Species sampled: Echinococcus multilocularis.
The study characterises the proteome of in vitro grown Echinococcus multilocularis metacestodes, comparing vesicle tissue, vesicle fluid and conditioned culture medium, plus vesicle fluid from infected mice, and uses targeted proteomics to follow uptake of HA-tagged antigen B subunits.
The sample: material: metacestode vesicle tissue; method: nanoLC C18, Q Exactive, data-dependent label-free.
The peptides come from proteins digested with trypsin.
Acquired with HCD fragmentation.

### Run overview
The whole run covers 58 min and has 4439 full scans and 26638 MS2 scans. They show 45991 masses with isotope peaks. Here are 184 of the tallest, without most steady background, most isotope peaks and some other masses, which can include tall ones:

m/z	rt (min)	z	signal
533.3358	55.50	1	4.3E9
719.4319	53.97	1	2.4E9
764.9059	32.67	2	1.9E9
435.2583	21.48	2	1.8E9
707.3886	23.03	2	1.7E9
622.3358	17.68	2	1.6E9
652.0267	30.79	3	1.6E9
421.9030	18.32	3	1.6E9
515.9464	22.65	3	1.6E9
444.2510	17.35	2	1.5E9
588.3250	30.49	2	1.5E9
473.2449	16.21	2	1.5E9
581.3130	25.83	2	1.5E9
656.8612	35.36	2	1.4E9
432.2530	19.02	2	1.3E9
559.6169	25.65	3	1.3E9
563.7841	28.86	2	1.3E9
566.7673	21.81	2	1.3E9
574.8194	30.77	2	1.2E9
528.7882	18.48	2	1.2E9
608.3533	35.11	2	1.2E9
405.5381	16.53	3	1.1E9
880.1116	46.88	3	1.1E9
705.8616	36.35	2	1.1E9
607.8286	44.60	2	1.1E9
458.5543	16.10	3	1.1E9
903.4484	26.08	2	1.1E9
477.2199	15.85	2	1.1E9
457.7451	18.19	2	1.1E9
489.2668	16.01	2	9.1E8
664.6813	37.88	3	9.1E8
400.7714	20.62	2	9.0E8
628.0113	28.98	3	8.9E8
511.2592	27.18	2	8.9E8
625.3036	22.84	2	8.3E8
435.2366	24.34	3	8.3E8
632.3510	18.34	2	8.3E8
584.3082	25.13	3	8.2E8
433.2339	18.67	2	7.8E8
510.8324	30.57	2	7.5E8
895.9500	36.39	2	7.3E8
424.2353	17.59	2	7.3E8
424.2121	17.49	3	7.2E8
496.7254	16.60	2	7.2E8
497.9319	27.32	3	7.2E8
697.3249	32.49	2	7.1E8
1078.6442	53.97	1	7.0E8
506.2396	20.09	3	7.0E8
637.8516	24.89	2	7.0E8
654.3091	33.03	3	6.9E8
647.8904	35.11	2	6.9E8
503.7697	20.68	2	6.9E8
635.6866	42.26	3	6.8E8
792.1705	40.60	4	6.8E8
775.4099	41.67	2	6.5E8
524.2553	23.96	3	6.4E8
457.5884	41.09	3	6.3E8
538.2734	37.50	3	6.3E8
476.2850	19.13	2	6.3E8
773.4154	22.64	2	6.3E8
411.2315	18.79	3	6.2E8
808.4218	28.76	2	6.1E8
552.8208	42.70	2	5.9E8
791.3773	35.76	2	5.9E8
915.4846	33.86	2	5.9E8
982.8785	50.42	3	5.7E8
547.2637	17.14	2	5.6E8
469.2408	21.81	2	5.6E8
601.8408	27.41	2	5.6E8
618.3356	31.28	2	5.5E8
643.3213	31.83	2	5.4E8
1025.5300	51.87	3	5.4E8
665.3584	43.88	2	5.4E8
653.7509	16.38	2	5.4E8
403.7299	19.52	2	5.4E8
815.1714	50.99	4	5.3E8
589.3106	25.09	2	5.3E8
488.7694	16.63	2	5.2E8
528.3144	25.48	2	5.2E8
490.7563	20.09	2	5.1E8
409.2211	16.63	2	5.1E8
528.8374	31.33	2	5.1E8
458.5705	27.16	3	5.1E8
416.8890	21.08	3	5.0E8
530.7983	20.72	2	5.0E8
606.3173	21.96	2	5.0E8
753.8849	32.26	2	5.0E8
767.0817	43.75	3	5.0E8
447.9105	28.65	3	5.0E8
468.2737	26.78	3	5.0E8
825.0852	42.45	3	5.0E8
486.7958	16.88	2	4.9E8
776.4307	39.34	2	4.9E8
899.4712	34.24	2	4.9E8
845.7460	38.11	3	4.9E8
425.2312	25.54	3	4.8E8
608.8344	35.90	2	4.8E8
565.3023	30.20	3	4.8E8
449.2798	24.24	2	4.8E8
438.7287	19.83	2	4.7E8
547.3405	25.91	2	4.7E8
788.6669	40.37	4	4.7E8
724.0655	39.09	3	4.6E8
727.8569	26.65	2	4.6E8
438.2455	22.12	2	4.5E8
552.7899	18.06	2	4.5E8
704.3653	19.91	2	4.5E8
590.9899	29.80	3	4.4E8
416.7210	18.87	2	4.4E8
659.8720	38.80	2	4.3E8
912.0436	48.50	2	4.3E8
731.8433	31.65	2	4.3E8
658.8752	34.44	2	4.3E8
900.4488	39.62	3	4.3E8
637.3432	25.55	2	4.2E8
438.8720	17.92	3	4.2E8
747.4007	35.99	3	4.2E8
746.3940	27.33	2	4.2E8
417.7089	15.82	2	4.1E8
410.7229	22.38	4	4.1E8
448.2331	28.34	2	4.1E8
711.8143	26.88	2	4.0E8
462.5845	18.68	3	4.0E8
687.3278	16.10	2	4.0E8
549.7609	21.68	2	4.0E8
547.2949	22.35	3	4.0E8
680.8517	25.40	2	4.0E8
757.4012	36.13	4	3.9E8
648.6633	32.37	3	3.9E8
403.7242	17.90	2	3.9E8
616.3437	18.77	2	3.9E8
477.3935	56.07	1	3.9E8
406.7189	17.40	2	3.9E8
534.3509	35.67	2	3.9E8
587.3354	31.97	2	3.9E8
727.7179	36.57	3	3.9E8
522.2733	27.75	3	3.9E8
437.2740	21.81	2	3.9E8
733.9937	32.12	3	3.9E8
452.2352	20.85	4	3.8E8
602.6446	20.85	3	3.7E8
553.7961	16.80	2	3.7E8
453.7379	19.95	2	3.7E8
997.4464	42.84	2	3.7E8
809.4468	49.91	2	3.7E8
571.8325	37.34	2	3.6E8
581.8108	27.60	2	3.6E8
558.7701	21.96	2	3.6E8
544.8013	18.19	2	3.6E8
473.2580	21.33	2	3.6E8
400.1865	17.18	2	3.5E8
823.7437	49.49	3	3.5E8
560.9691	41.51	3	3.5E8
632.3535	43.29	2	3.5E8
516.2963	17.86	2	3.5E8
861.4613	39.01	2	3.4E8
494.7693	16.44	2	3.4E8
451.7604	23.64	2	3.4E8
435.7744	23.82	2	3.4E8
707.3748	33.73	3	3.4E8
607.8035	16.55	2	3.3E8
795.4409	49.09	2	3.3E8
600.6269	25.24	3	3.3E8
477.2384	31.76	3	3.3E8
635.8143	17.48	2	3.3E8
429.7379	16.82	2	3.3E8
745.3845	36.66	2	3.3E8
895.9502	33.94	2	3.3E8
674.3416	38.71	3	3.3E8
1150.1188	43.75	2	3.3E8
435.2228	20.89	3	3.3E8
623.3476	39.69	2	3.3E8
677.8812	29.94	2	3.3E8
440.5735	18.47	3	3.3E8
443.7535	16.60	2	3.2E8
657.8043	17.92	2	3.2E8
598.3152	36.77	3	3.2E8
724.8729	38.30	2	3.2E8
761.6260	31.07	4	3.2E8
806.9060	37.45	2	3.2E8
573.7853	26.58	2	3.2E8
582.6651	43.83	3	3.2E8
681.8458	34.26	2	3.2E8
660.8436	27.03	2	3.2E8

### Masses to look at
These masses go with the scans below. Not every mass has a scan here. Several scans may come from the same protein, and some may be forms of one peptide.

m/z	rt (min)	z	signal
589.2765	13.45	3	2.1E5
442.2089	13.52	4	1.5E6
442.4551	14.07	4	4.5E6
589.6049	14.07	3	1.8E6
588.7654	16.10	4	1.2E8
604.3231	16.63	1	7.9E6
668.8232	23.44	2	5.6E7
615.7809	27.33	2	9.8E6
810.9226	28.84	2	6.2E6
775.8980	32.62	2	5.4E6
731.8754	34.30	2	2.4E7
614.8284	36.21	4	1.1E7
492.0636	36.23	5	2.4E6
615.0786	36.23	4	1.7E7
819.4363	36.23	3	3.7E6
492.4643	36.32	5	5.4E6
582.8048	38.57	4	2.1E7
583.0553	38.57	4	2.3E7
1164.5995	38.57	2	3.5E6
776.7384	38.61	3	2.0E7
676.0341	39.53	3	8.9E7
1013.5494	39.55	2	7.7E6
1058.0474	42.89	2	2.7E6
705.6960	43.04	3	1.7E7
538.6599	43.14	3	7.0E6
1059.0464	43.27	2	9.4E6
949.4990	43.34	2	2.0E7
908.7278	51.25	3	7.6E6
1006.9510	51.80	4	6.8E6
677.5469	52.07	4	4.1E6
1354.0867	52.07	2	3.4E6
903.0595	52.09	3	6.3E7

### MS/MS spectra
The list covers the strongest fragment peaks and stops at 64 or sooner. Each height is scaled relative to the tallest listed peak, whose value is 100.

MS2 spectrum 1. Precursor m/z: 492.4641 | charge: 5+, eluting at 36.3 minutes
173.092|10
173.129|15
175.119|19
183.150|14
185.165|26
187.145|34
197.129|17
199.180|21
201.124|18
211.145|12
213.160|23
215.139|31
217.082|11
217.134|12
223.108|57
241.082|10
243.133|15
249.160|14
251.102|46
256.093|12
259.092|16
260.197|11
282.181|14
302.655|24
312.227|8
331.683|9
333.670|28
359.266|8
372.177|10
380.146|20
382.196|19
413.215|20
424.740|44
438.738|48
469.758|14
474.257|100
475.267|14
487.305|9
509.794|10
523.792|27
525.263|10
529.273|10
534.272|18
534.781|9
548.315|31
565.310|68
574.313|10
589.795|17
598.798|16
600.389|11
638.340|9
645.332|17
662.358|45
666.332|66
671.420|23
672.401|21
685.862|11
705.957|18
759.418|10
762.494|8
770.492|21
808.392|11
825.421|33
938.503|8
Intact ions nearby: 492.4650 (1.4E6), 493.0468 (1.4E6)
Candidate sequences: {"GRDTVHPLAVTLEELYNGSTRK selected as M+2": 0.99}
From: DnaJ subfamily A (EmuJ_000101800, A0A087VYQ3)
Fragment assignments:
173.129  int TV-28
183.150  int PL-28
187.145  int TL-28
197.129  int TL-18
201.124  int TV
211.145  int PL
215.139  int TL
217.082  int DT
241.082  int EE-18
243.133  int LE
259.092  int EE
282.181  int PLA
331.683  y6^2+
333.670  b6^2+
372.177  int LEE
382.196  b7^2+
413.215  y7^2+
438.738  b8^2+
469.758  y8^2+
474.257  b9^2+
523.792  b10^2+
529.273  b5
534.272  y9^2+
548.315  y5
565.310  y15^3+
574.313  b11^2+
589.795  y10-18^2+
598.798  y10^2+
638.340  a6
645.332  y6-17
662.358  y6
666.332  b6
808.392  y7-17
825.421  y7
938.503  y8

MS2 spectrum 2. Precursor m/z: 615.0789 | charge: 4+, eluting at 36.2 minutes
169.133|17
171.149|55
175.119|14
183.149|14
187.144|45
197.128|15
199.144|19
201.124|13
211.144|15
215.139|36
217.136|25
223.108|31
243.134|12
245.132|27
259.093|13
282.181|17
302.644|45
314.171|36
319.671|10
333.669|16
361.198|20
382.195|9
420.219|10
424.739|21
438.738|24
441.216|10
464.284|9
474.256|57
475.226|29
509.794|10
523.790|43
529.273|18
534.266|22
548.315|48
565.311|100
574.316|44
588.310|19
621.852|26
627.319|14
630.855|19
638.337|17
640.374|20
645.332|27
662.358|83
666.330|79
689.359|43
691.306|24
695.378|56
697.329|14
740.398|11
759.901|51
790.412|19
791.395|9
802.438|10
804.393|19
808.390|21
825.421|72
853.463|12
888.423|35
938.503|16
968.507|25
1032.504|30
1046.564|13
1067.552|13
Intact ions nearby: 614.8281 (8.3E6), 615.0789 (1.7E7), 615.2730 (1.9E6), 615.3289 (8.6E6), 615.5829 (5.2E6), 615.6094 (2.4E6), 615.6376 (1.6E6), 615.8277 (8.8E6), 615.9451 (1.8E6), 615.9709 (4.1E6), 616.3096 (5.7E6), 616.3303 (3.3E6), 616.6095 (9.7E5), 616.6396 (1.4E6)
Candidate sequences: {"GRDTVHPLAVTLEELYNGSTRK selected as M+1": 0.99}
From: DnaJ subfamily A (EmuJ_000101800, A0A087VYQ3)
Fragment assignments:
183.149  int PL-28
187.144  int TL-28
197.128  int TL-18
201.124  int TV
211.144  int PL
215.139  int TL
243.134  int LE
259.093  int EE
282.181  int PLA
333.669  b6^2+
382.195  b7^2+
438.738  b8^2+
474.256  b9^2+
523.790  b10^2+
529.273  b5
548.315  y5
565.311  y15^3+
574.316  b11^2+
621.852  b12-18^2+
630.855  b12^2+
638.337  a6
645.332  y6-17
662.358  y6
666.330  b6
695.378  b13^2+
759.901  b14^2+
808.390  y7-17
825.421  y7
938.503  y8
1046.564  b10
1067.552  y9

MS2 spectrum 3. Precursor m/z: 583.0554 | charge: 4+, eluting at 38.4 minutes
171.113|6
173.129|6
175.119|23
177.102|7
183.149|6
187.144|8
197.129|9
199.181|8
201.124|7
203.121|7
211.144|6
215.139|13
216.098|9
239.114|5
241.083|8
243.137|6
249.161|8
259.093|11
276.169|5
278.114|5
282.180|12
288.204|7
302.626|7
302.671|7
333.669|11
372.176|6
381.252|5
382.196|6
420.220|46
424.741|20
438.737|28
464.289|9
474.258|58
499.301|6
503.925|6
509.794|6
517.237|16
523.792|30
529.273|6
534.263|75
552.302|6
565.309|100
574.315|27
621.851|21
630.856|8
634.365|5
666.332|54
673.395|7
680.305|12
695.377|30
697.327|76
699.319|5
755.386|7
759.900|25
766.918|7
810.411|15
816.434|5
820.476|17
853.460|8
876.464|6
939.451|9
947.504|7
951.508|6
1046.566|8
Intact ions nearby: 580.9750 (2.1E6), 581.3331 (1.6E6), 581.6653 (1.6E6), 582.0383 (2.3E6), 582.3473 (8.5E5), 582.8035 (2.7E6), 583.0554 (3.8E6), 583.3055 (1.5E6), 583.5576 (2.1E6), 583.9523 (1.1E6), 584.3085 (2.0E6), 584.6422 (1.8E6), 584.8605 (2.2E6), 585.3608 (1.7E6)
Candidate sequences: {"GRDTVHPLAVTLEELYNGSTR selected as M+1": 0.99}
From: DnaJ subfamily A (EmuJ_000101800, A0A087VYQ3)
Fragment assignments:
171.113  int AV
173.129  int TV-28
175.119  y1
183.149  int PL-28
187.144  int TL-28
197.129  int TL-18
201.124  int TV
211.144  int PL
215.139  int TL
241.083  int EE-18
259.093  int EE
276.169  y2
278.114  int YN
282.180  int PLA
333.669  b6^2+
372.176  int LEE
381.252  int PLAV
382.196  b7^2+
420.220  y4
438.737  b8^2+
474.258  b9^2+
517.237  y5-17
523.792  b10^2+
529.273  b5
534.263  y5
565.309  b11-18^2+
574.315  b11^2+
621.851  b12-18^2+
630.856  b12^2+
666.332  b6
680.305  y6-17
695.377  b13^2+
697.327  y6
759.900  b14^2+
810.411  y7
816.434  b15^2+
876.464  b8
939.451  y8
947.504  b9
1046.566  b10

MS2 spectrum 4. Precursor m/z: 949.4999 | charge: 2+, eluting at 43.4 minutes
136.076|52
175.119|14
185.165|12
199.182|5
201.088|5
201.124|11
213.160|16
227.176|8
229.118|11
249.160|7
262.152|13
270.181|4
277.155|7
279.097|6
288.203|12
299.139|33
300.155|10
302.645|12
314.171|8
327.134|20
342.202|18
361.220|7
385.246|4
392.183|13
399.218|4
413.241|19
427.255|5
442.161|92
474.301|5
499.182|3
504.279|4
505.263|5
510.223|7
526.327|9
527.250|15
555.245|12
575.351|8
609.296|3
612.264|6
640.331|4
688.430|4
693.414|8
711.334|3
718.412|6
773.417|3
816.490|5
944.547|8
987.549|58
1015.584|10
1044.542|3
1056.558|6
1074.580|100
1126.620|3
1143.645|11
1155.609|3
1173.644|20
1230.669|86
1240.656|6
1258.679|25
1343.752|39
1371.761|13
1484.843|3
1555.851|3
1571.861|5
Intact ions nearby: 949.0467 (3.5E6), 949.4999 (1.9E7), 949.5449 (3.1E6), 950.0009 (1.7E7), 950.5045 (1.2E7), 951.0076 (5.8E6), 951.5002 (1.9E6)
Candidate sequences: {"YYDILGVSPTATLSEIR": 0.99}
From: DnaJ subfamily A (EmuJ_000101800, A0A087VYQ3)
Fragment assignments:
136.076  immonium Y
175.119  y1
199.182  int IL-28
201.124  int LS
227.176  int IL
229.118  int DI
270.181  int LGV
279.097  int YD
288.203  y2
299.139  a2
327.134  b2
392.183  int YDI
442.161  b3
504.279  y4
505.263  int YDIL
527.250  a4
555.245  b4
718.412  y6
987.549  y9
1074.580  y10
1173.644  y11
1230.669  y12
1343.752  y13
1571.861  y15
Another precursor seems to contribute: IVEALIDQAQQLTLVSR (2+, m/z 949.04): b2 213.160, y2 262.152, b3 342.202, y3 361.220, b4 413.241, y4 474.301, b5 526.327, y5 575.351, y7 816.490, y8 944.547, y9 1015.584, y10 1143.645, y11 1258.679, y12 1371.761, y13 1484.843

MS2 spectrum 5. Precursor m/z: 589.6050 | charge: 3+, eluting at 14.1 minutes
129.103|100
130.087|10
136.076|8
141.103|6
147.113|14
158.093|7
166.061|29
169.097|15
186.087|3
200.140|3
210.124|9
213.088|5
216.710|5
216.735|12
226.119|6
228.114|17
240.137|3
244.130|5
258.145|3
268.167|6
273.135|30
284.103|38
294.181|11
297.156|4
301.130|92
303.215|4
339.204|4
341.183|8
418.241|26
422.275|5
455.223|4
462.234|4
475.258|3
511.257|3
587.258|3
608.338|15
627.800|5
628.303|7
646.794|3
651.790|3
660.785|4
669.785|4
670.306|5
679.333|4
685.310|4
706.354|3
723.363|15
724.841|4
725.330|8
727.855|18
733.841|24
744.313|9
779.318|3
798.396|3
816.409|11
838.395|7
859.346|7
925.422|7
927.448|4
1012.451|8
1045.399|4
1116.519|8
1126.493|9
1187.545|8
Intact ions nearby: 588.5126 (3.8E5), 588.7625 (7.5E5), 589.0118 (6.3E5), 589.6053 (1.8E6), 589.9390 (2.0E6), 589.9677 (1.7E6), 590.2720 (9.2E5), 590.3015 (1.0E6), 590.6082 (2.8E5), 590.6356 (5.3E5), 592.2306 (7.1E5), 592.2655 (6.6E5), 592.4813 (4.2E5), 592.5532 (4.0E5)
Candidate sequences: {"YHPDKNSSDN[+0.9840]GEKFK": 0.99}
From: DnaJ subfamily A (EmuJ_000101800, A0A087VYQ3)
Fragment assignments:
129.103  y1-18
130.087  y1-17
136.076  immonium Y
147.113  y1
273.135  a2
294.181  y2
301.130  b2
341.183  int PDK
422.275  y3
455.223  int PDKN
462.234  int GEKF
608.338  y5
627.800  y11^2+
685.310  y12^2+
723.363  y6
724.841  y13-18^2+
725.330  y13-17^2+
733.841  y13^2+
838.395  y7
925.422  y8
1012.451  y9
1126.493  y10

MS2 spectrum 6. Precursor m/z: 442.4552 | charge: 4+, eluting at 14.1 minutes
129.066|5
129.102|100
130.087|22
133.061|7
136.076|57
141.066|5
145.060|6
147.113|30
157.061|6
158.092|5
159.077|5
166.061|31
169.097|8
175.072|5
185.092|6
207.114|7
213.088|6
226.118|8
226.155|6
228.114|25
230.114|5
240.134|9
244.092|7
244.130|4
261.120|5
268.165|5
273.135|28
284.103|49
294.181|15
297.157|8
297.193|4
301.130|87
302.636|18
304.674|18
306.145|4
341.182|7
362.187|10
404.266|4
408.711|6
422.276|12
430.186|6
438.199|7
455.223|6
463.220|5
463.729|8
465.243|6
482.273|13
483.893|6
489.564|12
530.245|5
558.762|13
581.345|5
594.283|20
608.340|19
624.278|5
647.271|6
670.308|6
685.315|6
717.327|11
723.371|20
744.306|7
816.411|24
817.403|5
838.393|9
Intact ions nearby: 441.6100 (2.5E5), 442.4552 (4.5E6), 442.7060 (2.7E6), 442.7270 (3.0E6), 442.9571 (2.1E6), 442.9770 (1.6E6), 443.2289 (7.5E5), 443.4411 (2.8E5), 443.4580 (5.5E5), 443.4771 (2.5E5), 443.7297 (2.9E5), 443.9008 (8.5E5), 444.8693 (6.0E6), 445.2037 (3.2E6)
The same neutral mass as scan 5, at another charge and at about the same time. Recurring here: scan 5's b2, y1, y2, y3, y5, y6, y7 and y12^2+.
Candidate sequences: {"YHPDKNSSDN[+0.9840]GEKFK": 0.99}
From: DnaJ subfamily A (EmuJ_000101800, A0A087VYQ3)
Fragment assignments:
129.102  y1-18
130.087  y1-17
136.076  immonium Y
147.113  y1
157.061  int SS-18
175.072  int SS
185.092  int PD-28
213.088  int PD
244.130  int DK
273.135  a2
294.181  y2
301.130  b2
304.674  y5^2+
341.182  int PDK
362.187  y6^2+
404.266  y3-18
422.276  y3
438.199  parent-17^4+
455.223  int PDKN
463.220  y8^2+
489.564  y13^3+
608.340  y5
624.278  b5-17
685.315  y12^2+
723.371  y6
838.393  y7

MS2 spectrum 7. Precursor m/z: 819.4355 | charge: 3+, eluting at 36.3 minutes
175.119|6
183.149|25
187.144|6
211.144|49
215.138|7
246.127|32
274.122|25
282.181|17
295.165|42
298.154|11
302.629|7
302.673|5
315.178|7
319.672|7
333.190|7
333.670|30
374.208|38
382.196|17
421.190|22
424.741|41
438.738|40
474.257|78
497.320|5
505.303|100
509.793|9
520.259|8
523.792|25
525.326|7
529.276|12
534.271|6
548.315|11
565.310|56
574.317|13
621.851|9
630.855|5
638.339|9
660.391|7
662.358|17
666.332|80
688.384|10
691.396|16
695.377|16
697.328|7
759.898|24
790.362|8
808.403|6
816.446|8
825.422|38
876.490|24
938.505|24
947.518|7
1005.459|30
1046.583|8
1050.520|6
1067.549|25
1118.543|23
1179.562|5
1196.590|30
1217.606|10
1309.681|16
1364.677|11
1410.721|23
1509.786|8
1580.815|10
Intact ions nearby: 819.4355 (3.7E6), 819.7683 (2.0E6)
Candidate sequences: {"GRDTVHPLAVTLEELYNGSTRK": 0.99}
From: DnaJ subfamily A (EmuJ_000101800, A0A087VYQ3)
Fragment assignments:
183.149  int PL-28
187.144  int TL-28
211.144  int PL
215.138  int TL
282.181  int PLA
333.670  b6^2+
382.196  b7^2+
438.738  b8^2+
474.257  b9^2+
523.792  b10^2+
529.276  b5
548.315  y5
565.310  b11-18^2+
574.317  b11^2+
621.851  b12-18^2+
630.855  b12^2+
638.339  a6
662.358  y6
666.332  b6
695.377  b13^2+
759.898  b14^2+
808.403  y7-17
816.446  b15^2+
825.422  y7
938.505  y8
1046.583  b10
1050.520  y9-17
1067.549  y9
1179.562  y10-17
1196.590  y10
1309.681  y11
1410.721  y12
1509.786  y13
1580.815  y14

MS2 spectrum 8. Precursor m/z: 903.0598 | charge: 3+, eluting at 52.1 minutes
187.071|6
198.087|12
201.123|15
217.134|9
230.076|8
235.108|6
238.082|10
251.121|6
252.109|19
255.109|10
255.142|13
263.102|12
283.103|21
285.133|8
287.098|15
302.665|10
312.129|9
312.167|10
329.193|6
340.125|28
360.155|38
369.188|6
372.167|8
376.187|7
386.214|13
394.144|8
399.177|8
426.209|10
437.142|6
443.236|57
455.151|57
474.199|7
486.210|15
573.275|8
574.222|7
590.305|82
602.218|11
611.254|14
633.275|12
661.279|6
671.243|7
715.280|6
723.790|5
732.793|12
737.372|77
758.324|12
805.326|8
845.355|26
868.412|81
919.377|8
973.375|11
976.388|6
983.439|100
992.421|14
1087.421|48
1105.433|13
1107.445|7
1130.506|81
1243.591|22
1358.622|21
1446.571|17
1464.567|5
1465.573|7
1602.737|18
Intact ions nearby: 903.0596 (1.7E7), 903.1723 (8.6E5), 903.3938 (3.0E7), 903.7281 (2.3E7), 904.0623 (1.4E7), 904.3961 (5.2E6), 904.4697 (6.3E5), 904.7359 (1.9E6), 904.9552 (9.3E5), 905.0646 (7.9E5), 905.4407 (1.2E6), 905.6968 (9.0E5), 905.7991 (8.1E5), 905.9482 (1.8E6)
Candidate sequences: {"EGGGGDFSFHNPFDIFDMFFGGGPR": 0.99}
From: DnaJ subfamily A (EmuJ_000101800, A0A087VYQ3)
Fragment assignments:
187.071  b2
230.076  int GGD
235.108  int FS
252.109  int HN
255.142  y2-17
263.102  int DF
283.103  b4-18
285.133  int FH
287.098  int GGGD
312.167  y3-17
329.193  y3
340.125  b5-18
360.155  int PFD
369.188  y7^2+
372.167  int SFH
376.187  int FDI
386.214  y4
394.144  int FDM
399.177  int FHN
426.209  y5-17
443.236  y5
455.151  b6-18
474.199  int NPFD
486.210  int SFHN
573.275  y6-17
590.305  y6
602.218  b7-18
723.790  b14-18^2+
732.793  b14^2+
737.372  y7
868.412  y8
973.375  b10-18
983.439  y9
1087.421  b11-18
1105.433  b11
1130.506  y10
1243.591  y11
1358.622  y12
1446.571  b14-18
1464.567  b14
1465.573  b14 iso1
1602.737  y14

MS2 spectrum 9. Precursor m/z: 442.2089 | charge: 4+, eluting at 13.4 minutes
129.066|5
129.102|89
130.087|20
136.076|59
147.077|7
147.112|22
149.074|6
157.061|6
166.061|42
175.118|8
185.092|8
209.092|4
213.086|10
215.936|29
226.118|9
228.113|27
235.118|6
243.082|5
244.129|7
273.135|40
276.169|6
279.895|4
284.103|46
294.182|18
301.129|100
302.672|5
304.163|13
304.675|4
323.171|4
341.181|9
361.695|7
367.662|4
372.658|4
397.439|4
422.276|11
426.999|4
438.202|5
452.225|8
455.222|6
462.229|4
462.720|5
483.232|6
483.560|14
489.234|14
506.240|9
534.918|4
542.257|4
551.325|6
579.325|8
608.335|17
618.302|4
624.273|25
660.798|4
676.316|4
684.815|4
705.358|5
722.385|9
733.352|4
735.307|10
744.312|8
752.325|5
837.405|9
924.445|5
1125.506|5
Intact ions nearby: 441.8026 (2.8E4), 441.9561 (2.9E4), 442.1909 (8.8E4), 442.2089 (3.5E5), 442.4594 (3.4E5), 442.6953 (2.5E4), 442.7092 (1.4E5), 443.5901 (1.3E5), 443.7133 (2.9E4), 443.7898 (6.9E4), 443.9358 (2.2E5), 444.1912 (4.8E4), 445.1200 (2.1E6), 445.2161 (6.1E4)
Against scan 6, the neutral mass is about 0.99 Da lighter. Shared peaks include that scan's b2, y1, y2, y3, y5 and y5^2+. Moved by the same mass, divided by the ion's charge: scan 6's y6 to 722.385, y6^2+ to 361.695, y7 to 837.405, y8^2+ to 462.720, y12^2+ to 684.815.
Candidate sequences: {"YHPDKNSSDNGEKFK": 0.99}
From: DnaJ subfamily A (EmuJ_000101800, A0A087VYQ3)
Fragment assignments:
129.102  y1-18
130.087  y1-17
136.076  immonium Y
147.112  y1
185.092  int PD-28
213.086  int PD
235.118  int HP
244.129  int DK
273.135  a2
276.169  y2-18
294.182  y2
301.129  b2
304.675  y5^2+
341.181  int PDK
361.695  y6^2+
422.276  y3
455.222  int PDKN
462.720  y8^2+
489.234  y13^3+
506.240  y9^2+
534.918  y14^3+
542.257  int PDKNS
551.325  y4
608.335  y5
618.302  y11-18^2+
624.273  b5-17
676.316  y12-17^2+
684.815  y12^2+
705.358  y6-17
722.385  y6
733.352  y13^2+
837.405  y7
924.445  y8
1125.506  y10

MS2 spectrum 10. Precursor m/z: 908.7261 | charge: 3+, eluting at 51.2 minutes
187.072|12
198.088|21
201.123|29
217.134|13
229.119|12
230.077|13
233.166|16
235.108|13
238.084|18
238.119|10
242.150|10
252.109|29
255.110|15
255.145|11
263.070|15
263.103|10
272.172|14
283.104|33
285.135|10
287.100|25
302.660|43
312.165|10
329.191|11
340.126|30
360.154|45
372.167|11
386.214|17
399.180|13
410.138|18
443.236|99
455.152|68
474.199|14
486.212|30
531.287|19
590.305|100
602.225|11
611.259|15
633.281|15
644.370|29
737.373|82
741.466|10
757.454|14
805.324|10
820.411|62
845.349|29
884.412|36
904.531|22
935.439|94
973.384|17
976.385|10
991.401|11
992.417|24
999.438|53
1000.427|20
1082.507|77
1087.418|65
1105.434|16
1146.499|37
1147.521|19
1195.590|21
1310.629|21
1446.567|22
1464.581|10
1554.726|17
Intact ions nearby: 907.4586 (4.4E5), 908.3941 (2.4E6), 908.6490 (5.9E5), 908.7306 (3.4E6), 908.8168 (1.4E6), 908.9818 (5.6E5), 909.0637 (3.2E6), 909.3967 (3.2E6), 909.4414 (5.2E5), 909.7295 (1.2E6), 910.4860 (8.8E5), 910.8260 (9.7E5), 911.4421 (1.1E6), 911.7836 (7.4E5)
Candidate sequences: {"EGGGGDFSFHNPFDIFDM[+15.9949]FFGGGPR selected as M+1": 0.99}
From: DnaJ subfamily A (EmuJ_000101800, A0A087VYQ3)
Fragment assignments:
187.072  b2
201.123  int DI-28
229.119  int DI
230.077  int GGD
235.108  int FS
252.109  int HN
255.145  y2-17
263.070  int DM[+15.9949]
263.103  int DF
272.172  y2
283.104  b4-18
285.135  int FH
287.100  int GGGD
312.165  y3-17
329.191  y3
340.126  b5-18
360.154  int PFD
372.167  int SFH
386.214  y4
399.180  int FHN
410.138  int FDM[+15.9949]
443.236  y5
455.152  b6-18
474.199  int NPFD
486.212  int SFHN
590.305  y6
602.225  b7-18
737.373  y7
820.411  y8-64
884.412  y8
935.439  y9-64
973.384  b10-18
991.401  b10
999.438  y9
1082.507  y10-64
1087.418  b11-18
1105.434  b11
1146.499  y10
1195.590  y11-64
1446.567  b14-18
1464.581  b14

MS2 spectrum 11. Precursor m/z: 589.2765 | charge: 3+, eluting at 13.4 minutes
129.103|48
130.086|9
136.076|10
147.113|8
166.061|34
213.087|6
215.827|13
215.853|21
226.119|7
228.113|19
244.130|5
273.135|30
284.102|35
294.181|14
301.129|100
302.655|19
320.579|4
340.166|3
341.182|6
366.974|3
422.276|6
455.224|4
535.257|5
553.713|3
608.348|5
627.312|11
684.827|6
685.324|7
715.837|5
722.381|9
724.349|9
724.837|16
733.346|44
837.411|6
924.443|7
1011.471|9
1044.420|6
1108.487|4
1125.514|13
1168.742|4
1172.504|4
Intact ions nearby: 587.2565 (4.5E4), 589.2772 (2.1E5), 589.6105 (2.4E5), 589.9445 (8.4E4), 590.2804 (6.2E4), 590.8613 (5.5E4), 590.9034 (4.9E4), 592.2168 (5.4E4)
The same neutral mass as scan 9, at another charge and at about the same time. Shared peaks include that scan's y3, y5, y6, y7, y8, y10, y12^2+ and y13^2+.
Candidate sequences: {"YHPDKNSSDNGEKFK": 0.99}
From: DnaJ subfamily A (EmuJ_000101800, A0A087VYQ3)
Fragment assignments:
129.103  y1-18
130.086  y1-17
136.076  immonium Y
147.113  y1
213.087  int PD
244.130  int DK
273.135  a2
294.181  y2
301.129  b2
341.182  int PDK
422.276  y3
455.224  int PDKN
608.348  y5
627.312  y11^2+
684.827  y12^2+
685.324  y12^2+ iso1
722.381  y6
724.349  y13-18^2+
724.837  y13-17^2+
733.346  y13^2+
837.411  y7
924.443  y8
1011.471  y9
1044.420  b9
1108.487  y10-17
1125.514  y10

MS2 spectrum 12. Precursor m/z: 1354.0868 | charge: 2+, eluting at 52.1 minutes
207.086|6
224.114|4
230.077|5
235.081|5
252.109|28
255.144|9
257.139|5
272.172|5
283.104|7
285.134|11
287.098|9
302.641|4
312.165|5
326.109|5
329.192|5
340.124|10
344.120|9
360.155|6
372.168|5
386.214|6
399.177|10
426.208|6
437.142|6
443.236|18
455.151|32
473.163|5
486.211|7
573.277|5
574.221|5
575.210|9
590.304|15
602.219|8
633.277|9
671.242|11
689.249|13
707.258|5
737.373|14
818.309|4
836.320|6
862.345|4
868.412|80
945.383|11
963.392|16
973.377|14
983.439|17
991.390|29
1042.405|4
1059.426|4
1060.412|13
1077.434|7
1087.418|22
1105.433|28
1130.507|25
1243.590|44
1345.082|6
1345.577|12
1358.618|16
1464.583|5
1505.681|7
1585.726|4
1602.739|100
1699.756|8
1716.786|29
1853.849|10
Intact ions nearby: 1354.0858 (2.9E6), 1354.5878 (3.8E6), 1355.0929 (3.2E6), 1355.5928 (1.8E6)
Same neutral mass as scan 8, at another charge and at about the same time. Recurring here: that scan's y6, y7, y8, y9, y10, y11, y12 and y14.
Candidate sequences: {"EGGGGDFSFHNPFDIFDMFFGGGPR": 0.99}
From: DnaJ subfamily A (EmuJ_000101800, A0A087VYQ3)
Fragment assignments:
224.114  int HN-28
230.077  int GGD
252.109  int HN
255.144  y2-17
257.139  int FH-28
272.172  y2
283.104  b4-18
285.134  int FH
287.098  int GGGD
312.165  y3-17
329.192  y3
340.124  b5-18
360.155  int PFD
372.168  int SFH
386.214  y4
399.177  int FHN
426.208  y5-17
443.236  y5
455.151  b6-18
473.163  b6
486.211  int SFHN
573.277  y6-17
590.304  y6
602.219  b7-18
689.249  b8-18
707.258  b8
737.373  y7
836.320  b9-18
868.412  y8
963.392  a10
973.377  b10-18
983.439  y9
991.390  b10
1077.434  a11
1087.418  b11-18
1105.433  b11
1130.507  y10
1243.590  y11
1345.082  parent-18^2+
1345.577  parent-17^2+
1358.618  y12
1464.583  b14
1505.681  y13
1585.726  y14-17
1602.739  y14
1699.756  y15-17
1716.786  y15
1853.849  y16

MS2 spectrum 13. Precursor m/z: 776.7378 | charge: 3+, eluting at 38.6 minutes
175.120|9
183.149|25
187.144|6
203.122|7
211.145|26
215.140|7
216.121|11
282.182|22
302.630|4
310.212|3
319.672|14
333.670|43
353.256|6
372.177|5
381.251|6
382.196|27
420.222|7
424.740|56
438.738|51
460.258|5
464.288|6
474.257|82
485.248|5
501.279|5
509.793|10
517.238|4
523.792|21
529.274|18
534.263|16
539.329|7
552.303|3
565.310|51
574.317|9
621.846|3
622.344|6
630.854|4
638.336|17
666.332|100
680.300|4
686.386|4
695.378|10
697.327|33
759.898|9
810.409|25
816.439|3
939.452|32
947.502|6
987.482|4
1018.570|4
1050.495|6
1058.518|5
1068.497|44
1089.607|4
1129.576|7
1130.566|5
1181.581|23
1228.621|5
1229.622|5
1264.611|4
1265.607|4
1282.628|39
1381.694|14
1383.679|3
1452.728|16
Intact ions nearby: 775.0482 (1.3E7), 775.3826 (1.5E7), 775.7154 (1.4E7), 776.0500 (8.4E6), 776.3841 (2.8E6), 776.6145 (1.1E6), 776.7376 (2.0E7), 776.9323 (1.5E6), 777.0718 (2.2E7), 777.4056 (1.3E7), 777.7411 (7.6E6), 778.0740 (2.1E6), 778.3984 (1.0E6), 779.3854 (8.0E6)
Against scan 7, the neutral mass is about 128.09 Da lighter. Shared peaks include that scan's b8^2+, b9^2+, b10^2+, b11^2+, b12^2+, b13^2+, b14^2+ and b15^2+. Shifted by that mass: that scan's y5 to 420.222 (y4 here), y6 to 534.263 (y5 here), y7 to 697.327 (y6 here), y8 to 810.409 (y7 here), y9 to 939.452 (y8 here).
Candidate sequences: {"GRDTVHPLAVTLEELYNGSTR": 0.99}
From: DnaJ subfamily A (EmuJ_000101800, A0A087VYQ3)
Fragment assignments:
175.120  y1
183.149  int PL-28
187.144  int TL-28
211.145  int PL
215.140  int TL
282.182  int PLA
333.670  b6^2+
372.177  int LEE
381.251  int PLAV
382.196  b7^2+
420.222  y4
438.738  b8^2+
474.257  b9^2+
501.279  a5
517.238  y5-17
523.792  b10^2+
529.274  b5
534.263  y5
565.310  b11-18^2+
574.317  b11^2+
621.846  b12-18^2+
622.344  b12-17^2+
630.854  b12^2+
638.336  a6
666.332  b6
680.300  y6-17
695.378  b13^2+
697.327  y6
759.898  b14^2+
810.409  y7
816.439  b15^2+
939.452  y8
947.502  b9
1050.495  y9-18
1068.497  y9
1181.581  y10
1264.611  y11-18
1265.607  y11-17
1282.628  y11
1381.694  y12
1452.728  y13

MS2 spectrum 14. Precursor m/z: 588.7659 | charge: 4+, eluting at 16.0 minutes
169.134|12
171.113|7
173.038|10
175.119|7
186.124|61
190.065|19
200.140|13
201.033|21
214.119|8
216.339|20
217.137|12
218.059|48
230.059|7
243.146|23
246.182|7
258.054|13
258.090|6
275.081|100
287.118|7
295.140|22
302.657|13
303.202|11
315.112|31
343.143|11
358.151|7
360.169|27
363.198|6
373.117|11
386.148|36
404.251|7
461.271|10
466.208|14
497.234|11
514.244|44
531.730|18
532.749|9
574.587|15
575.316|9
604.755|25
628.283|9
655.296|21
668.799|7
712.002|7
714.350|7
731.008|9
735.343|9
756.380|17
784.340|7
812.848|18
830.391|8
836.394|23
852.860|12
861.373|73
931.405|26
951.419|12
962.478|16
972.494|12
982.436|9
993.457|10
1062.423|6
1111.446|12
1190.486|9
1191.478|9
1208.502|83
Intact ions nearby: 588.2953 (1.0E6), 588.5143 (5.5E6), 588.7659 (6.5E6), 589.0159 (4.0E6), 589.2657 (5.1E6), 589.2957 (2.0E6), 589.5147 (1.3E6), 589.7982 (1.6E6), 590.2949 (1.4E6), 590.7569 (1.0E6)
Candidate sequences: {"C[+57.0215]GGIGGKPGC[+57.0215]AKPC[+57.0215]DTC[+57.0215]NGTGVK selected as M+1": 0.99}
From: DnaJ subfamily A (EmuJ_000101800, A0A087VYQ3)
Fragment assignments:
171.113  int GI
186.124  int GK
190.065  a2
200.140  int AK
218.059  b2
243.146  int GGK
246.182  y2
258.090  int PC[+57.0215]
275.081  b3
303.202  y3
315.112  int PGC[+57.0215]
360.169  int C[+57.0215]AK
373.117  int PC[+57.0215]D
386.148  int PGC[+57.0215]A
404.251  y4
461.271  y5
514.244  int PGC[+57.0215]AK
574.587  y16^3+
575.316  y6
604.755  y11^2+
655.296  y19^3+
668.799  y12^2+
712.002  y21^3+
731.008  y22^3+
735.343  y7
784.340  y14^2+
812.848  y15^2+
836.394  y8
852.860  y16-17^2+
861.373  y16^2+
951.419  y9
982.436  y19^2+
1111.446  y10
1190.486  y11-18
1191.478  y11-17
1208.502  y11

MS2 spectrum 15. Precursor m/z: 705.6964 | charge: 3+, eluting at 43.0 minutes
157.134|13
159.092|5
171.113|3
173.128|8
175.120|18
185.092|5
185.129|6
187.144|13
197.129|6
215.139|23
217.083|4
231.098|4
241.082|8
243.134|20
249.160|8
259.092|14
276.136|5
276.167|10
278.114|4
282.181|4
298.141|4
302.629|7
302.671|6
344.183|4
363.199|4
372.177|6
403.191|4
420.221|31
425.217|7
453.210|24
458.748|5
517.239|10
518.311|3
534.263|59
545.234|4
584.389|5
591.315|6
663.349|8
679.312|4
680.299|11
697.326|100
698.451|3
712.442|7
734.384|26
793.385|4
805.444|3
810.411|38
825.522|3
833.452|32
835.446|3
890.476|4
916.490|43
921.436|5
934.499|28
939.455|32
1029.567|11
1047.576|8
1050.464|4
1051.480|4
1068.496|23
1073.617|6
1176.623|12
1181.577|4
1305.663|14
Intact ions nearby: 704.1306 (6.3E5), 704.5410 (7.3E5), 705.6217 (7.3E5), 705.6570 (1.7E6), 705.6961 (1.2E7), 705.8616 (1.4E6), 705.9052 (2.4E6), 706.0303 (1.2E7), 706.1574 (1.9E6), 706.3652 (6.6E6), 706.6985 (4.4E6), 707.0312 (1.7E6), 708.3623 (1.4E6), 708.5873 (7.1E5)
Against scan 13, the neutral mass is about 213.12 Da lighter. The peaks in common include scan 13's y1, y4, y5, y6, y7, y8, y9 and y10. Shifted by that mass: that scan's b6 to 453.210 (b4 here), b9 to 734.384 (b7 here).
Candidate sequences: {"DTVHPLAVTLEELYNGSTR": 0.99}
From: DnaJ subfamily A (EmuJ_000101800, A0A087VYQ3)
Fragment assignments:
157.134  int LA-28
171.113  int AV
175.120  y1
185.129  int LA
187.144  int TL-28
197.129  int TL-18
215.139  int TL
217.083  b2
231.098  int EE-28
241.082  int EE-18
243.134  int LE
259.092  int EE
276.167  y2
278.114  int YN
282.181  int PLA
298.141  b3-18
344.183  int TLE
363.199  y3
372.177  int LEE
403.191  y4-17
420.221  y4
425.217  a4
453.210  b4
458.748  b9-18^2+
517.239  y5-17
534.263  y5
663.349  b6
679.312  y6-18
680.299  y6-17
697.326  y6
734.384  b7
793.385  y7-17
810.411  y7
833.452  b8
916.490  b9-18
921.436  y8-18
934.499  b9
939.455  y8
1029.567  b10-18
1047.576  b10
1068.496  y9
1176.623  b11
1181.577  y10
1305.663  b12

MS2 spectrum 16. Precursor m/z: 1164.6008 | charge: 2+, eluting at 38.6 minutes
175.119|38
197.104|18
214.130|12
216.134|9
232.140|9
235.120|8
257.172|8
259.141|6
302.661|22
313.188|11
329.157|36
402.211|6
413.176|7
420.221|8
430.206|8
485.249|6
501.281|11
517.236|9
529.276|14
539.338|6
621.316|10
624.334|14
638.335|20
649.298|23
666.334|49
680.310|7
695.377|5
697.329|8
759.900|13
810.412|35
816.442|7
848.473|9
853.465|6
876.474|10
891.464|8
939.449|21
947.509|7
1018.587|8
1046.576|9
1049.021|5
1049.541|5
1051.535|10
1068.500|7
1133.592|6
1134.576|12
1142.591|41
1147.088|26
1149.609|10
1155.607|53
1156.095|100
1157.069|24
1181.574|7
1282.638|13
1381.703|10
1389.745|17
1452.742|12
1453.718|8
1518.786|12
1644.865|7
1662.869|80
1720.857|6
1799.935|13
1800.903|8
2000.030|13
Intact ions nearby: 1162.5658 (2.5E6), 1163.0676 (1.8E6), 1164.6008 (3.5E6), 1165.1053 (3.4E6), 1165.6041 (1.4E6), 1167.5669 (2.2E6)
The same neutral mass as scan 13, at another charge and at about the same time. The peaks in common include scan 13's y6, y7, y8, y9, y10, y11, y12 and y13.
Candidate sequences: {"GRDTVHPLAVTLEELYNGSTR": 0.99}
From: DnaJ subfamily A (EmuJ_000101800, A0A087VYQ3)
Fragment assignments:
175.119  y1
197.104  b2-17
214.130  b2
235.120  int HP
259.141  y2-17
329.157  b3
402.211  y4-18
413.176  b4-17
420.221  y4
430.206  b4
501.281  a5
517.236  y5-17
529.276  b5
638.335  a6
649.298  b6-17
666.334  b6
680.310  y6-17
695.377  b13^2+
697.329  y6
759.900  b14^2+
810.412  y7
816.442  b15^2+
848.473  a8
876.474  b8
891.464  y16-18^2+
939.449  y8
947.509  b9
1018.587  a10
1046.576  b10
1049.541  y19-17^2+
1068.500  y9
1155.607  parent-18^2+
1156.095  parent-17^2+
1181.574  y10
1282.638  y11
1381.703  y12
1389.745  b13
1452.742  y13
1518.786  b14
1644.865  y15-18
1662.869  y15
1799.935  y16
2000.030  y18

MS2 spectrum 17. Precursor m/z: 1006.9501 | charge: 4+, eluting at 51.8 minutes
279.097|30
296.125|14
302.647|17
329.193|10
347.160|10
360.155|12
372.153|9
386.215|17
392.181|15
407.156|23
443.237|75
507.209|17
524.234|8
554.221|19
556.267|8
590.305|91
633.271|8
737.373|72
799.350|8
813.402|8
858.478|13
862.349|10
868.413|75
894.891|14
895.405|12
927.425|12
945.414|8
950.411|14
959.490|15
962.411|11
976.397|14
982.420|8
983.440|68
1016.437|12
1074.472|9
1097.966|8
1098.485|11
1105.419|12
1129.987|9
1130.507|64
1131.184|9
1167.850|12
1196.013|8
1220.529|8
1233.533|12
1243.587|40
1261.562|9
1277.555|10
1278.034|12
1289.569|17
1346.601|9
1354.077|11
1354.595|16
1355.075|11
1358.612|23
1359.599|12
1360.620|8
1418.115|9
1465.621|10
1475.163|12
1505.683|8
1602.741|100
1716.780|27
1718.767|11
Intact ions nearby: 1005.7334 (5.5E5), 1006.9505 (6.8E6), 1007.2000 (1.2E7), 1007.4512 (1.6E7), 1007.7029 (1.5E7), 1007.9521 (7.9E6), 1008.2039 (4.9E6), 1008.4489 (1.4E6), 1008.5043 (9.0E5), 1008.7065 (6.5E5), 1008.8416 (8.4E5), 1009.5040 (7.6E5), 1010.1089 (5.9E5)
Compared with scan 12, the neutral mass is about 1317.61 Da heavier. Shared peaks include that scan's y8, y9, y10, y11, y12, y13, y14 and y15.
Candidate sequences: {"DIYDQGGEQALKEGGGGDFSFHNPFDIFDMFFGGGPR": 0.98}
From: DnaJ subfamily A (EmuJ_000101800, A0A087VYQ3)
Fragment assignments:
279.097  int YD
329.193  y3
360.155  int PFD
372.153  int QGGE
386.215  y4
392.181  b3
407.156  int YDQ
443.237  y5
507.209  b4
590.305  y6
737.373  y7
868.413  y8
927.425  y16^2+
983.440  y9
1130.507  y10
1243.587  y11
1289.569  y24^2+
1354.077  y25^2+
1358.612  y12
1505.683  y13
1602.741  y14
1716.780  y15

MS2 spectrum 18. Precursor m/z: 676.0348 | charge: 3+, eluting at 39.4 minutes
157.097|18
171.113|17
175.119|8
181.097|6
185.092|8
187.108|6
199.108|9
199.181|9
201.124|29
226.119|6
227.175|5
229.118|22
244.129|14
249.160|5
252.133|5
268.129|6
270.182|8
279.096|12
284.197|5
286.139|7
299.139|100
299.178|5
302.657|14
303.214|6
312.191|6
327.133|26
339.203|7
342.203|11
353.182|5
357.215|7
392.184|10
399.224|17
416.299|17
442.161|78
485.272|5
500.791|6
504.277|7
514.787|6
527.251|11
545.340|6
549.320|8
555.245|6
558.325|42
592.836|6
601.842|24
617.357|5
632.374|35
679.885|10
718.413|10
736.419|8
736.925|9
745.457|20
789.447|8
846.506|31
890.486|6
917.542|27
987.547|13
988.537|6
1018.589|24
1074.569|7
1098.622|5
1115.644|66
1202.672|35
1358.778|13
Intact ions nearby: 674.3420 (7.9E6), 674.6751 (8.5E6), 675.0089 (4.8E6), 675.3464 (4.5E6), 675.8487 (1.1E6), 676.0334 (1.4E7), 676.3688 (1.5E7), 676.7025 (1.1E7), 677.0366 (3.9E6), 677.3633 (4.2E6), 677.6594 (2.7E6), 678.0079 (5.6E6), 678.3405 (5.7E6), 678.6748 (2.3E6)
Relative to scan 4, this peptide measures about 128.10 Da heavier. Recurring here: that scan's b2, b3 and b4. Moved by the same mass: that scan's y1 to 303.214 (y2 here), y2 to 416.299 (y3 here), y4 to 632.374 (y5 here), y6 to 846.506 (y7 here), y9 to 1115.644 (y10 here).
Candidate sequences: {"YYDILGVSPTATLSEIRK": 0.99}
From: DnaJ subfamily A (EmuJ_000101800, A0A087VYQ3)
Fragment assignments:
157.097  int GV
171.113  int LG
181.097  int PT-18
185.092  int SP
187.108  int VS
199.108  int PT
199.181  int IL-28
201.124  int LS
226.119  int GVS-18
227.175  int IL
229.118  int DI
244.129  int GVS
268.129  int SPT-18
270.182  int LGV
279.096  int YD
284.197  int ILG
286.139  int SPT
299.139  a2
303.214  y2
327.133  b2
342.203  int DIL
357.215  int LGVS
392.184  int YDI
399.224  int DILG
416.299  y3
442.161  b3
500.791  y9-18^2+
527.251  a4
545.340  y4
549.320  y10-18^2+
555.245  b4
558.325  y10^2+
592.836  y11-18^2+
601.842  y11^2+
632.374  y5
679.885  y13^2+
745.457  y6
846.506  y7
917.542  y8
1018.589  y9
1098.622  y10-17
1115.644  y10
1202.672  y11

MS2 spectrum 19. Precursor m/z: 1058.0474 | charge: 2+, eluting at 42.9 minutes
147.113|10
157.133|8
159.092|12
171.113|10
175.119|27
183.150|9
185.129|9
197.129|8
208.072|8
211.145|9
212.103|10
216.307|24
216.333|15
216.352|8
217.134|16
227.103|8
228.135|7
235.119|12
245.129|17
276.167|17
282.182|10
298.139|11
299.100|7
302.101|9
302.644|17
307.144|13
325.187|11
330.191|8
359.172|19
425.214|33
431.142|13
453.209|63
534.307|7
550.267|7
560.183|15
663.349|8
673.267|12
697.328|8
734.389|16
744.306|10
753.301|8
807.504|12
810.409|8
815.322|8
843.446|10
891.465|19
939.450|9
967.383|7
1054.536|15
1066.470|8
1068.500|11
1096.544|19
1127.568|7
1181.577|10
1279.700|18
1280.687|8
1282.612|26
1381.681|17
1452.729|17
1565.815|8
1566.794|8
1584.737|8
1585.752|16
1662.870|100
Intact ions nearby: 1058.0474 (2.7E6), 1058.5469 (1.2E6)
Same neutral mass as scan 15, in a different charge state and at about the same time. Recurring here: that scan's b7, y1, y2, y6, y7, y8, y9 and y10.
Candidate sequences: {"DTVHPLAVTLEELYNGSTR": 0.90}
From: DnaJ subfamily A (EmuJ_000101800, A0A087VYQ3)
Fragment assignments:
157.133  int LA-28
171.113  int AV
175.119  y1
183.150  int PL-28
185.129  int LA
211.145  int PL
235.119  int HP
276.167  y2
282.182  int PLA
298.139  b3-18
425.214  a4
453.209  b4
550.267  b5
663.349  b6
697.328  y6
734.389  b7
810.409  y7
891.465  y16-18^2+
939.450  y8
1068.500  y9
1181.577  y10
1282.612  y11
1381.681  y12
1452.729  y13
1565.815  y14
1662.870  y15

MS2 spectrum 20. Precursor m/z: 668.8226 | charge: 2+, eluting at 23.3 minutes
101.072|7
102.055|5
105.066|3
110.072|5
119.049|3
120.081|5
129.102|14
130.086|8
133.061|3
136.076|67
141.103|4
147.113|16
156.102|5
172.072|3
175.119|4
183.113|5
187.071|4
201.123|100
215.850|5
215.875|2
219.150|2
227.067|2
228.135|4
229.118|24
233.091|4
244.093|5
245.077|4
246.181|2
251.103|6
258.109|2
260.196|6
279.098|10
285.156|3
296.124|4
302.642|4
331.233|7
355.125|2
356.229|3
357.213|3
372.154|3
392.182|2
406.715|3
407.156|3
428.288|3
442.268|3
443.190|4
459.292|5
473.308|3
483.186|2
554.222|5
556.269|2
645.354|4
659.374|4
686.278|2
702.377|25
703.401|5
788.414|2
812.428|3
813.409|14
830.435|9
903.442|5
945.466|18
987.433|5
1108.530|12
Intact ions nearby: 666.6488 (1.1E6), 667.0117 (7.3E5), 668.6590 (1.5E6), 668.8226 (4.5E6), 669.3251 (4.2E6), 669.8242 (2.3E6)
Candidate sequences: {"DIYDQGGEQALK": 0.99}
From: DnaJ subfamily A (EmuJ_000101800, A0A087VYQ3)
Fragment assignments:
101.072  immonium Q
102.055  immonium E
129.102  y1-18
130.086  y1-17
136.076  immonium Y
147.113  y1
187.071  int GE
201.123  a2
229.118  b2
244.093  int DQ
251.103  int YD-28
258.109  int EQ
260.196  y2
279.098  int YD
331.233  y3
372.154  int QGGE
392.182  b3
406.715  y8-18^2+
407.156  int YDQ
442.268  y4-17
459.292  y4
645.354  y6
702.377  y7
812.428  y8-18
813.409  y8-17
830.435  y8
945.466  y9
1108.530  y10

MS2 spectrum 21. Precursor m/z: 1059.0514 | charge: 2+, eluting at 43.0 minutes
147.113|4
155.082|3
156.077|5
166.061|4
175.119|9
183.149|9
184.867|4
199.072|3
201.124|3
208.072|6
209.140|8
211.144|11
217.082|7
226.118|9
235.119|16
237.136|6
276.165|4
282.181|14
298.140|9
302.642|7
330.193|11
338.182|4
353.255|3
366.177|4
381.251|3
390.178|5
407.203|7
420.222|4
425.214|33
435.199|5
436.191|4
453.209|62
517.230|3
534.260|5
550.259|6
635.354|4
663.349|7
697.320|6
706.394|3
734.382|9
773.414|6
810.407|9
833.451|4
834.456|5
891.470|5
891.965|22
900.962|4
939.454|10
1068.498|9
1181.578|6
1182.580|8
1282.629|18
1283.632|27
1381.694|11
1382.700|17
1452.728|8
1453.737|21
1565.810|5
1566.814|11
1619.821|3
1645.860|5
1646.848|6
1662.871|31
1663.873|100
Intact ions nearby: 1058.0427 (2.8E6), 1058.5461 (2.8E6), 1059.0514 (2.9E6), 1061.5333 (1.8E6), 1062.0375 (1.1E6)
Candidate sequences: {"DTVHPLAVTLEELYNGSTR selected as M+2": 0.90}
From: DnaJ subfamily A (EmuJ_000101800, A0A087VYQ3)
Fragment assignments:
175.119  y1
183.149  int PL-28
199.072  b2-18
201.124  int TV
209.140  int VH-28
211.144  int PL
217.082  b2
235.119  int HP
237.136  int VH
276.165  y2
282.181  int PLA
298.140  b3-18
338.182  int TVH
381.251  int PLAV
420.222  y4
425.214  a4
435.199  b4-18
453.209  b4
517.230  y5-17
534.260  y5
550.259  b5
635.354  a6
663.349  b6
697.320  y6
734.382  b7
810.407  y7
833.451  b8
834.456  b8 iso1
891.470  y16-18^2+
891.965  y16-17^2+
939.454  y8
1068.498  y9
1181.578  y10
1182.580  y10 iso1
1282.629  y11
1283.632  y11 iso1
1381.694  y12
1382.700  y12 iso1
1452.728  y13
1453.737  y13 iso1
1565.810  y14
1566.814  y14 iso1
1645.860  y15-17
1662.871  y15
1663.873  y15 iso1

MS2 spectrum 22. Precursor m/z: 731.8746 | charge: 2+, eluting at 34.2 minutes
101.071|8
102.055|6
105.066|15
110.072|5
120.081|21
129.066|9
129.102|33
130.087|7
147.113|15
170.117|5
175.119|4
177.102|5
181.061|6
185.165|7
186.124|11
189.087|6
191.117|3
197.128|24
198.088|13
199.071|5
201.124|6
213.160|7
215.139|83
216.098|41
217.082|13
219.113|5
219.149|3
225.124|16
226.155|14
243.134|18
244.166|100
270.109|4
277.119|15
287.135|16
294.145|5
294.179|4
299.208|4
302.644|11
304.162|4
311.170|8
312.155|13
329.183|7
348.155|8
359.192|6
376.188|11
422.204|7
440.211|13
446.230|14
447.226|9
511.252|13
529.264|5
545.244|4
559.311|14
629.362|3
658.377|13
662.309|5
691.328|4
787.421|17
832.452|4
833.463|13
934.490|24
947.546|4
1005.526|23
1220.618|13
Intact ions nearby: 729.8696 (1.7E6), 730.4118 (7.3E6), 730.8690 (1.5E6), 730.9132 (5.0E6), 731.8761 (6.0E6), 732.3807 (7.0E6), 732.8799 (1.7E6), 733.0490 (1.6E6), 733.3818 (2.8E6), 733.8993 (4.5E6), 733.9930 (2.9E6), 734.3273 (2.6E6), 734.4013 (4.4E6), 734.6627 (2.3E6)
Candidate sequences: {"EISQAFEVLSDPK": 0.99}
From: DnaJ subfamily A (EmuJ_000101800, A0A087VYQ3)
Fragment assignments:
101.071  immonium Q
102.055  a1
120.081  immonium F
129.102  y1-18
130.087  y1-17
147.113  y1
185.165  int VL-28
191.117  int AF-28
198.088  int SQ-18
201.124  int IS
213.160  int VL
215.139  a2
216.098  int SQ
219.113  int AF
225.124  b2-18
226.155  y2-18
243.134  b2
244.166  y2
277.119  int FE
287.135  int SQA
311.170  int ISQ-18
312.155  b3-18
329.183  int ISQ
348.155  int AFE
359.192  y3
376.188  int FEV
440.211  b4-18
447.226  int AFEV
511.252  b5-18
529.264  b5
559.311  y5
658.377  y6
787.421  y7
934.490  y8
1005.526  y9
1220.618  y11

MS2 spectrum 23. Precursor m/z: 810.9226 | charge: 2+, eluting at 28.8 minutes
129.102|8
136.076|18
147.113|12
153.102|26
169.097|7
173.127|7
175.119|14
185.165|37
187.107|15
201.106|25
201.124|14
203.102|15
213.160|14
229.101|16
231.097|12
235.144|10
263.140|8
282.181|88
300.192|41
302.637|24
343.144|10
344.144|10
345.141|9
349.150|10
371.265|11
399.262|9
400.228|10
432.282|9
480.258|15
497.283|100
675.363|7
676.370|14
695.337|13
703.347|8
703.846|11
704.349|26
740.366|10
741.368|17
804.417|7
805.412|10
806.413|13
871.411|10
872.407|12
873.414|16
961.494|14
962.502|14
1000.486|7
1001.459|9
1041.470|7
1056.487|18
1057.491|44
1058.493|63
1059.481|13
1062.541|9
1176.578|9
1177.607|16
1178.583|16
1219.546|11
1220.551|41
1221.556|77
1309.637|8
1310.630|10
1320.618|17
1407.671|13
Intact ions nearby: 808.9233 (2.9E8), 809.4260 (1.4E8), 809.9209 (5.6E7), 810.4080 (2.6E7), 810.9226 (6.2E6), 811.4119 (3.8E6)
Candidate sequences: {"KRDIYDQGGEQALK": 0.30}
From: DnaJ subfamily A (EmuJ_000101800, A0A087VYQ3), if the peptide is right
Fragment assignments:
129.102  y1-18
136.076  immonium Y
147.113  y1
400.228  b3
676.370  b5
Another precursor seems to contribute: VSLVYGQMNEPPGAR (2+, m/z 809.41): y1 175.119, b2 187.107, b3 300.192, b4 399.262, y5 497.283, y7 740.366, y8 871.411, y10 1056.487, y11 1219.546

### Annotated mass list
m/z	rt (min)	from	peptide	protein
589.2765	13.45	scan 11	YHPDKNSSDNGEKFK	DnaJ subfamily A (A0A087VYQ3)
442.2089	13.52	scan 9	YHPDKNSSDNGEKFK	DnaJ subfamily A (A0A087VYQ3)
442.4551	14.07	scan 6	YHPDKNSSDN[+0.9840]GEKFK	DnaJ subfamily A (A0A087VYQ3)
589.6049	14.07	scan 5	YHPDKNSSDN[+0.9840]GEKFK	DnaJ subfamily A (A0A087VYQ3)
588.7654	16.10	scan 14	C[+57.0215]GGIGGKPGC[+57.0215]AKPC[+57.0215]DTC[+57.0215]NGTGVK selected as M+1	DnaJ subfamily A (A0A087VYQ3)
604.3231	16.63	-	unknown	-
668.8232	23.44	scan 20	DIYDQGGEQALK	DnaJ subfamily A (A0A087VYQ3)
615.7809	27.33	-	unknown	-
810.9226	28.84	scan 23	KRDIYDQGGEQALK (only a guess)	DnaJ subfamily A (A0A087VYQ3), if the peptide is right
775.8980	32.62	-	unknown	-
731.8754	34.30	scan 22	EISQAFEVLSDPK	DnaJ subfamily A (A0A087VYQ3)
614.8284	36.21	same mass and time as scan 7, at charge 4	GRDTVHPLAVTLEELYNGSTRK	DnaJ subfamily A (A0A087VYQ3)
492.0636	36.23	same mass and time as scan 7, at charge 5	GRDTVHPLAVTLEELYNGSTRK	DnaJ subfamily A (A0A087VYQ3)
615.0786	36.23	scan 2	GRDTVHPLAVTLEELYNGSTRK selected as M+1	DnaJ subfamily A (A0A087VYQ3)
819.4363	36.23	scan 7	GRDTVHPLAVTLEELYNGSTRK	DnaJ subfamily A (A0A087VYQ3)
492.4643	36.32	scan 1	GRDTVHPLAVTLEELYNGSTRK selected as M+2	DnaJ subfamily A (A0A087VYQ3)
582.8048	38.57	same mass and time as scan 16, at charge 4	GRDTVHPLAVTLEELYNGSTR	DnaJ subfamily A (A0A087VYQ3)
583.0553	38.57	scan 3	GRDTVHPLAVTLEELYNGSTR selected as M+1	DnaJ subfamily A (A0A087VYQ3)
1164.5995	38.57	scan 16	GRDTVHPLAVTLEELYNGSTR	DnaJ subfamily A (A0A087VYQ3)
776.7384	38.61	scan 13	GRDTVHPLAVTLEELYNGSTR	DnaJ subfamily A (A0A087VYQ3)
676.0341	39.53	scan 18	YYDILGVSPTATLSEIRK	DnaJ subfamily A (A0A087VYQ3)
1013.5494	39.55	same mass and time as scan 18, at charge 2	YYDILGVSPTATLSEIRK	DnaJ subfamily A (A0A087VYQ3)
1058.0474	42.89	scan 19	DTVHPLAVTLEELYNGSTR	DnaJ subfamily A (A0A087VYQ3)
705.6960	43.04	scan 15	DTVHPLAVTLEELYNGSTR	DnaJ subfamily A (A0A087VYQ3)
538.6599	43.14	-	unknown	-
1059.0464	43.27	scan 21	DTVHPLAVTLEELYNGSTR selected as M+2	DnaJ subfamily A (A0A087VYQ3)
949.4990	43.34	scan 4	YYDILGVSPTATLSEIR	DnaJ subfamily A (A0A087VYQ3)
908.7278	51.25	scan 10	EGGGGDFSFHNPFDIFDM[+15.9949]FFGGGPR selected as M+1	DnaJ subfamily A (A0A087VYQ3)
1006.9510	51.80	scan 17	DIYDQGGEQALKEGGGGDFSFHNPFDIFDMFFGGGPR	DnaJ subfamily A (A0A087VYQ3)
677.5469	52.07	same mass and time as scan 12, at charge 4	EGGGGDFSFHNPFDIFDMFFGGGPR	DnaJ subfamily A (A0A087VYQ3)
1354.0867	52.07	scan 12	EGGGGDFSFHNPFDIFDMFFGGGPR	DnaJ subfamily A (A0A087VYQ3)
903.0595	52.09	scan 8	EGGGGDFSFHNPFDIFDMFFGGGPR	DnaJ subfamily A (A0A087VYQ3)

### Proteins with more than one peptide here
- Scans 1, 2, 3, 4, 5, 6, 7, 8, 9, 10, 11, 12, 13, 14, 15, 16, 17, 18, 19, 20, 21 and 22: 11 peptides of DnaJ subfamily A (EmuJ_000101800, A0A087VYQ3). These scans cover residues 7-24, 33-60, 63-99, 106-127 and 139-161 of its 396 residues. Scan 23 may belong here too.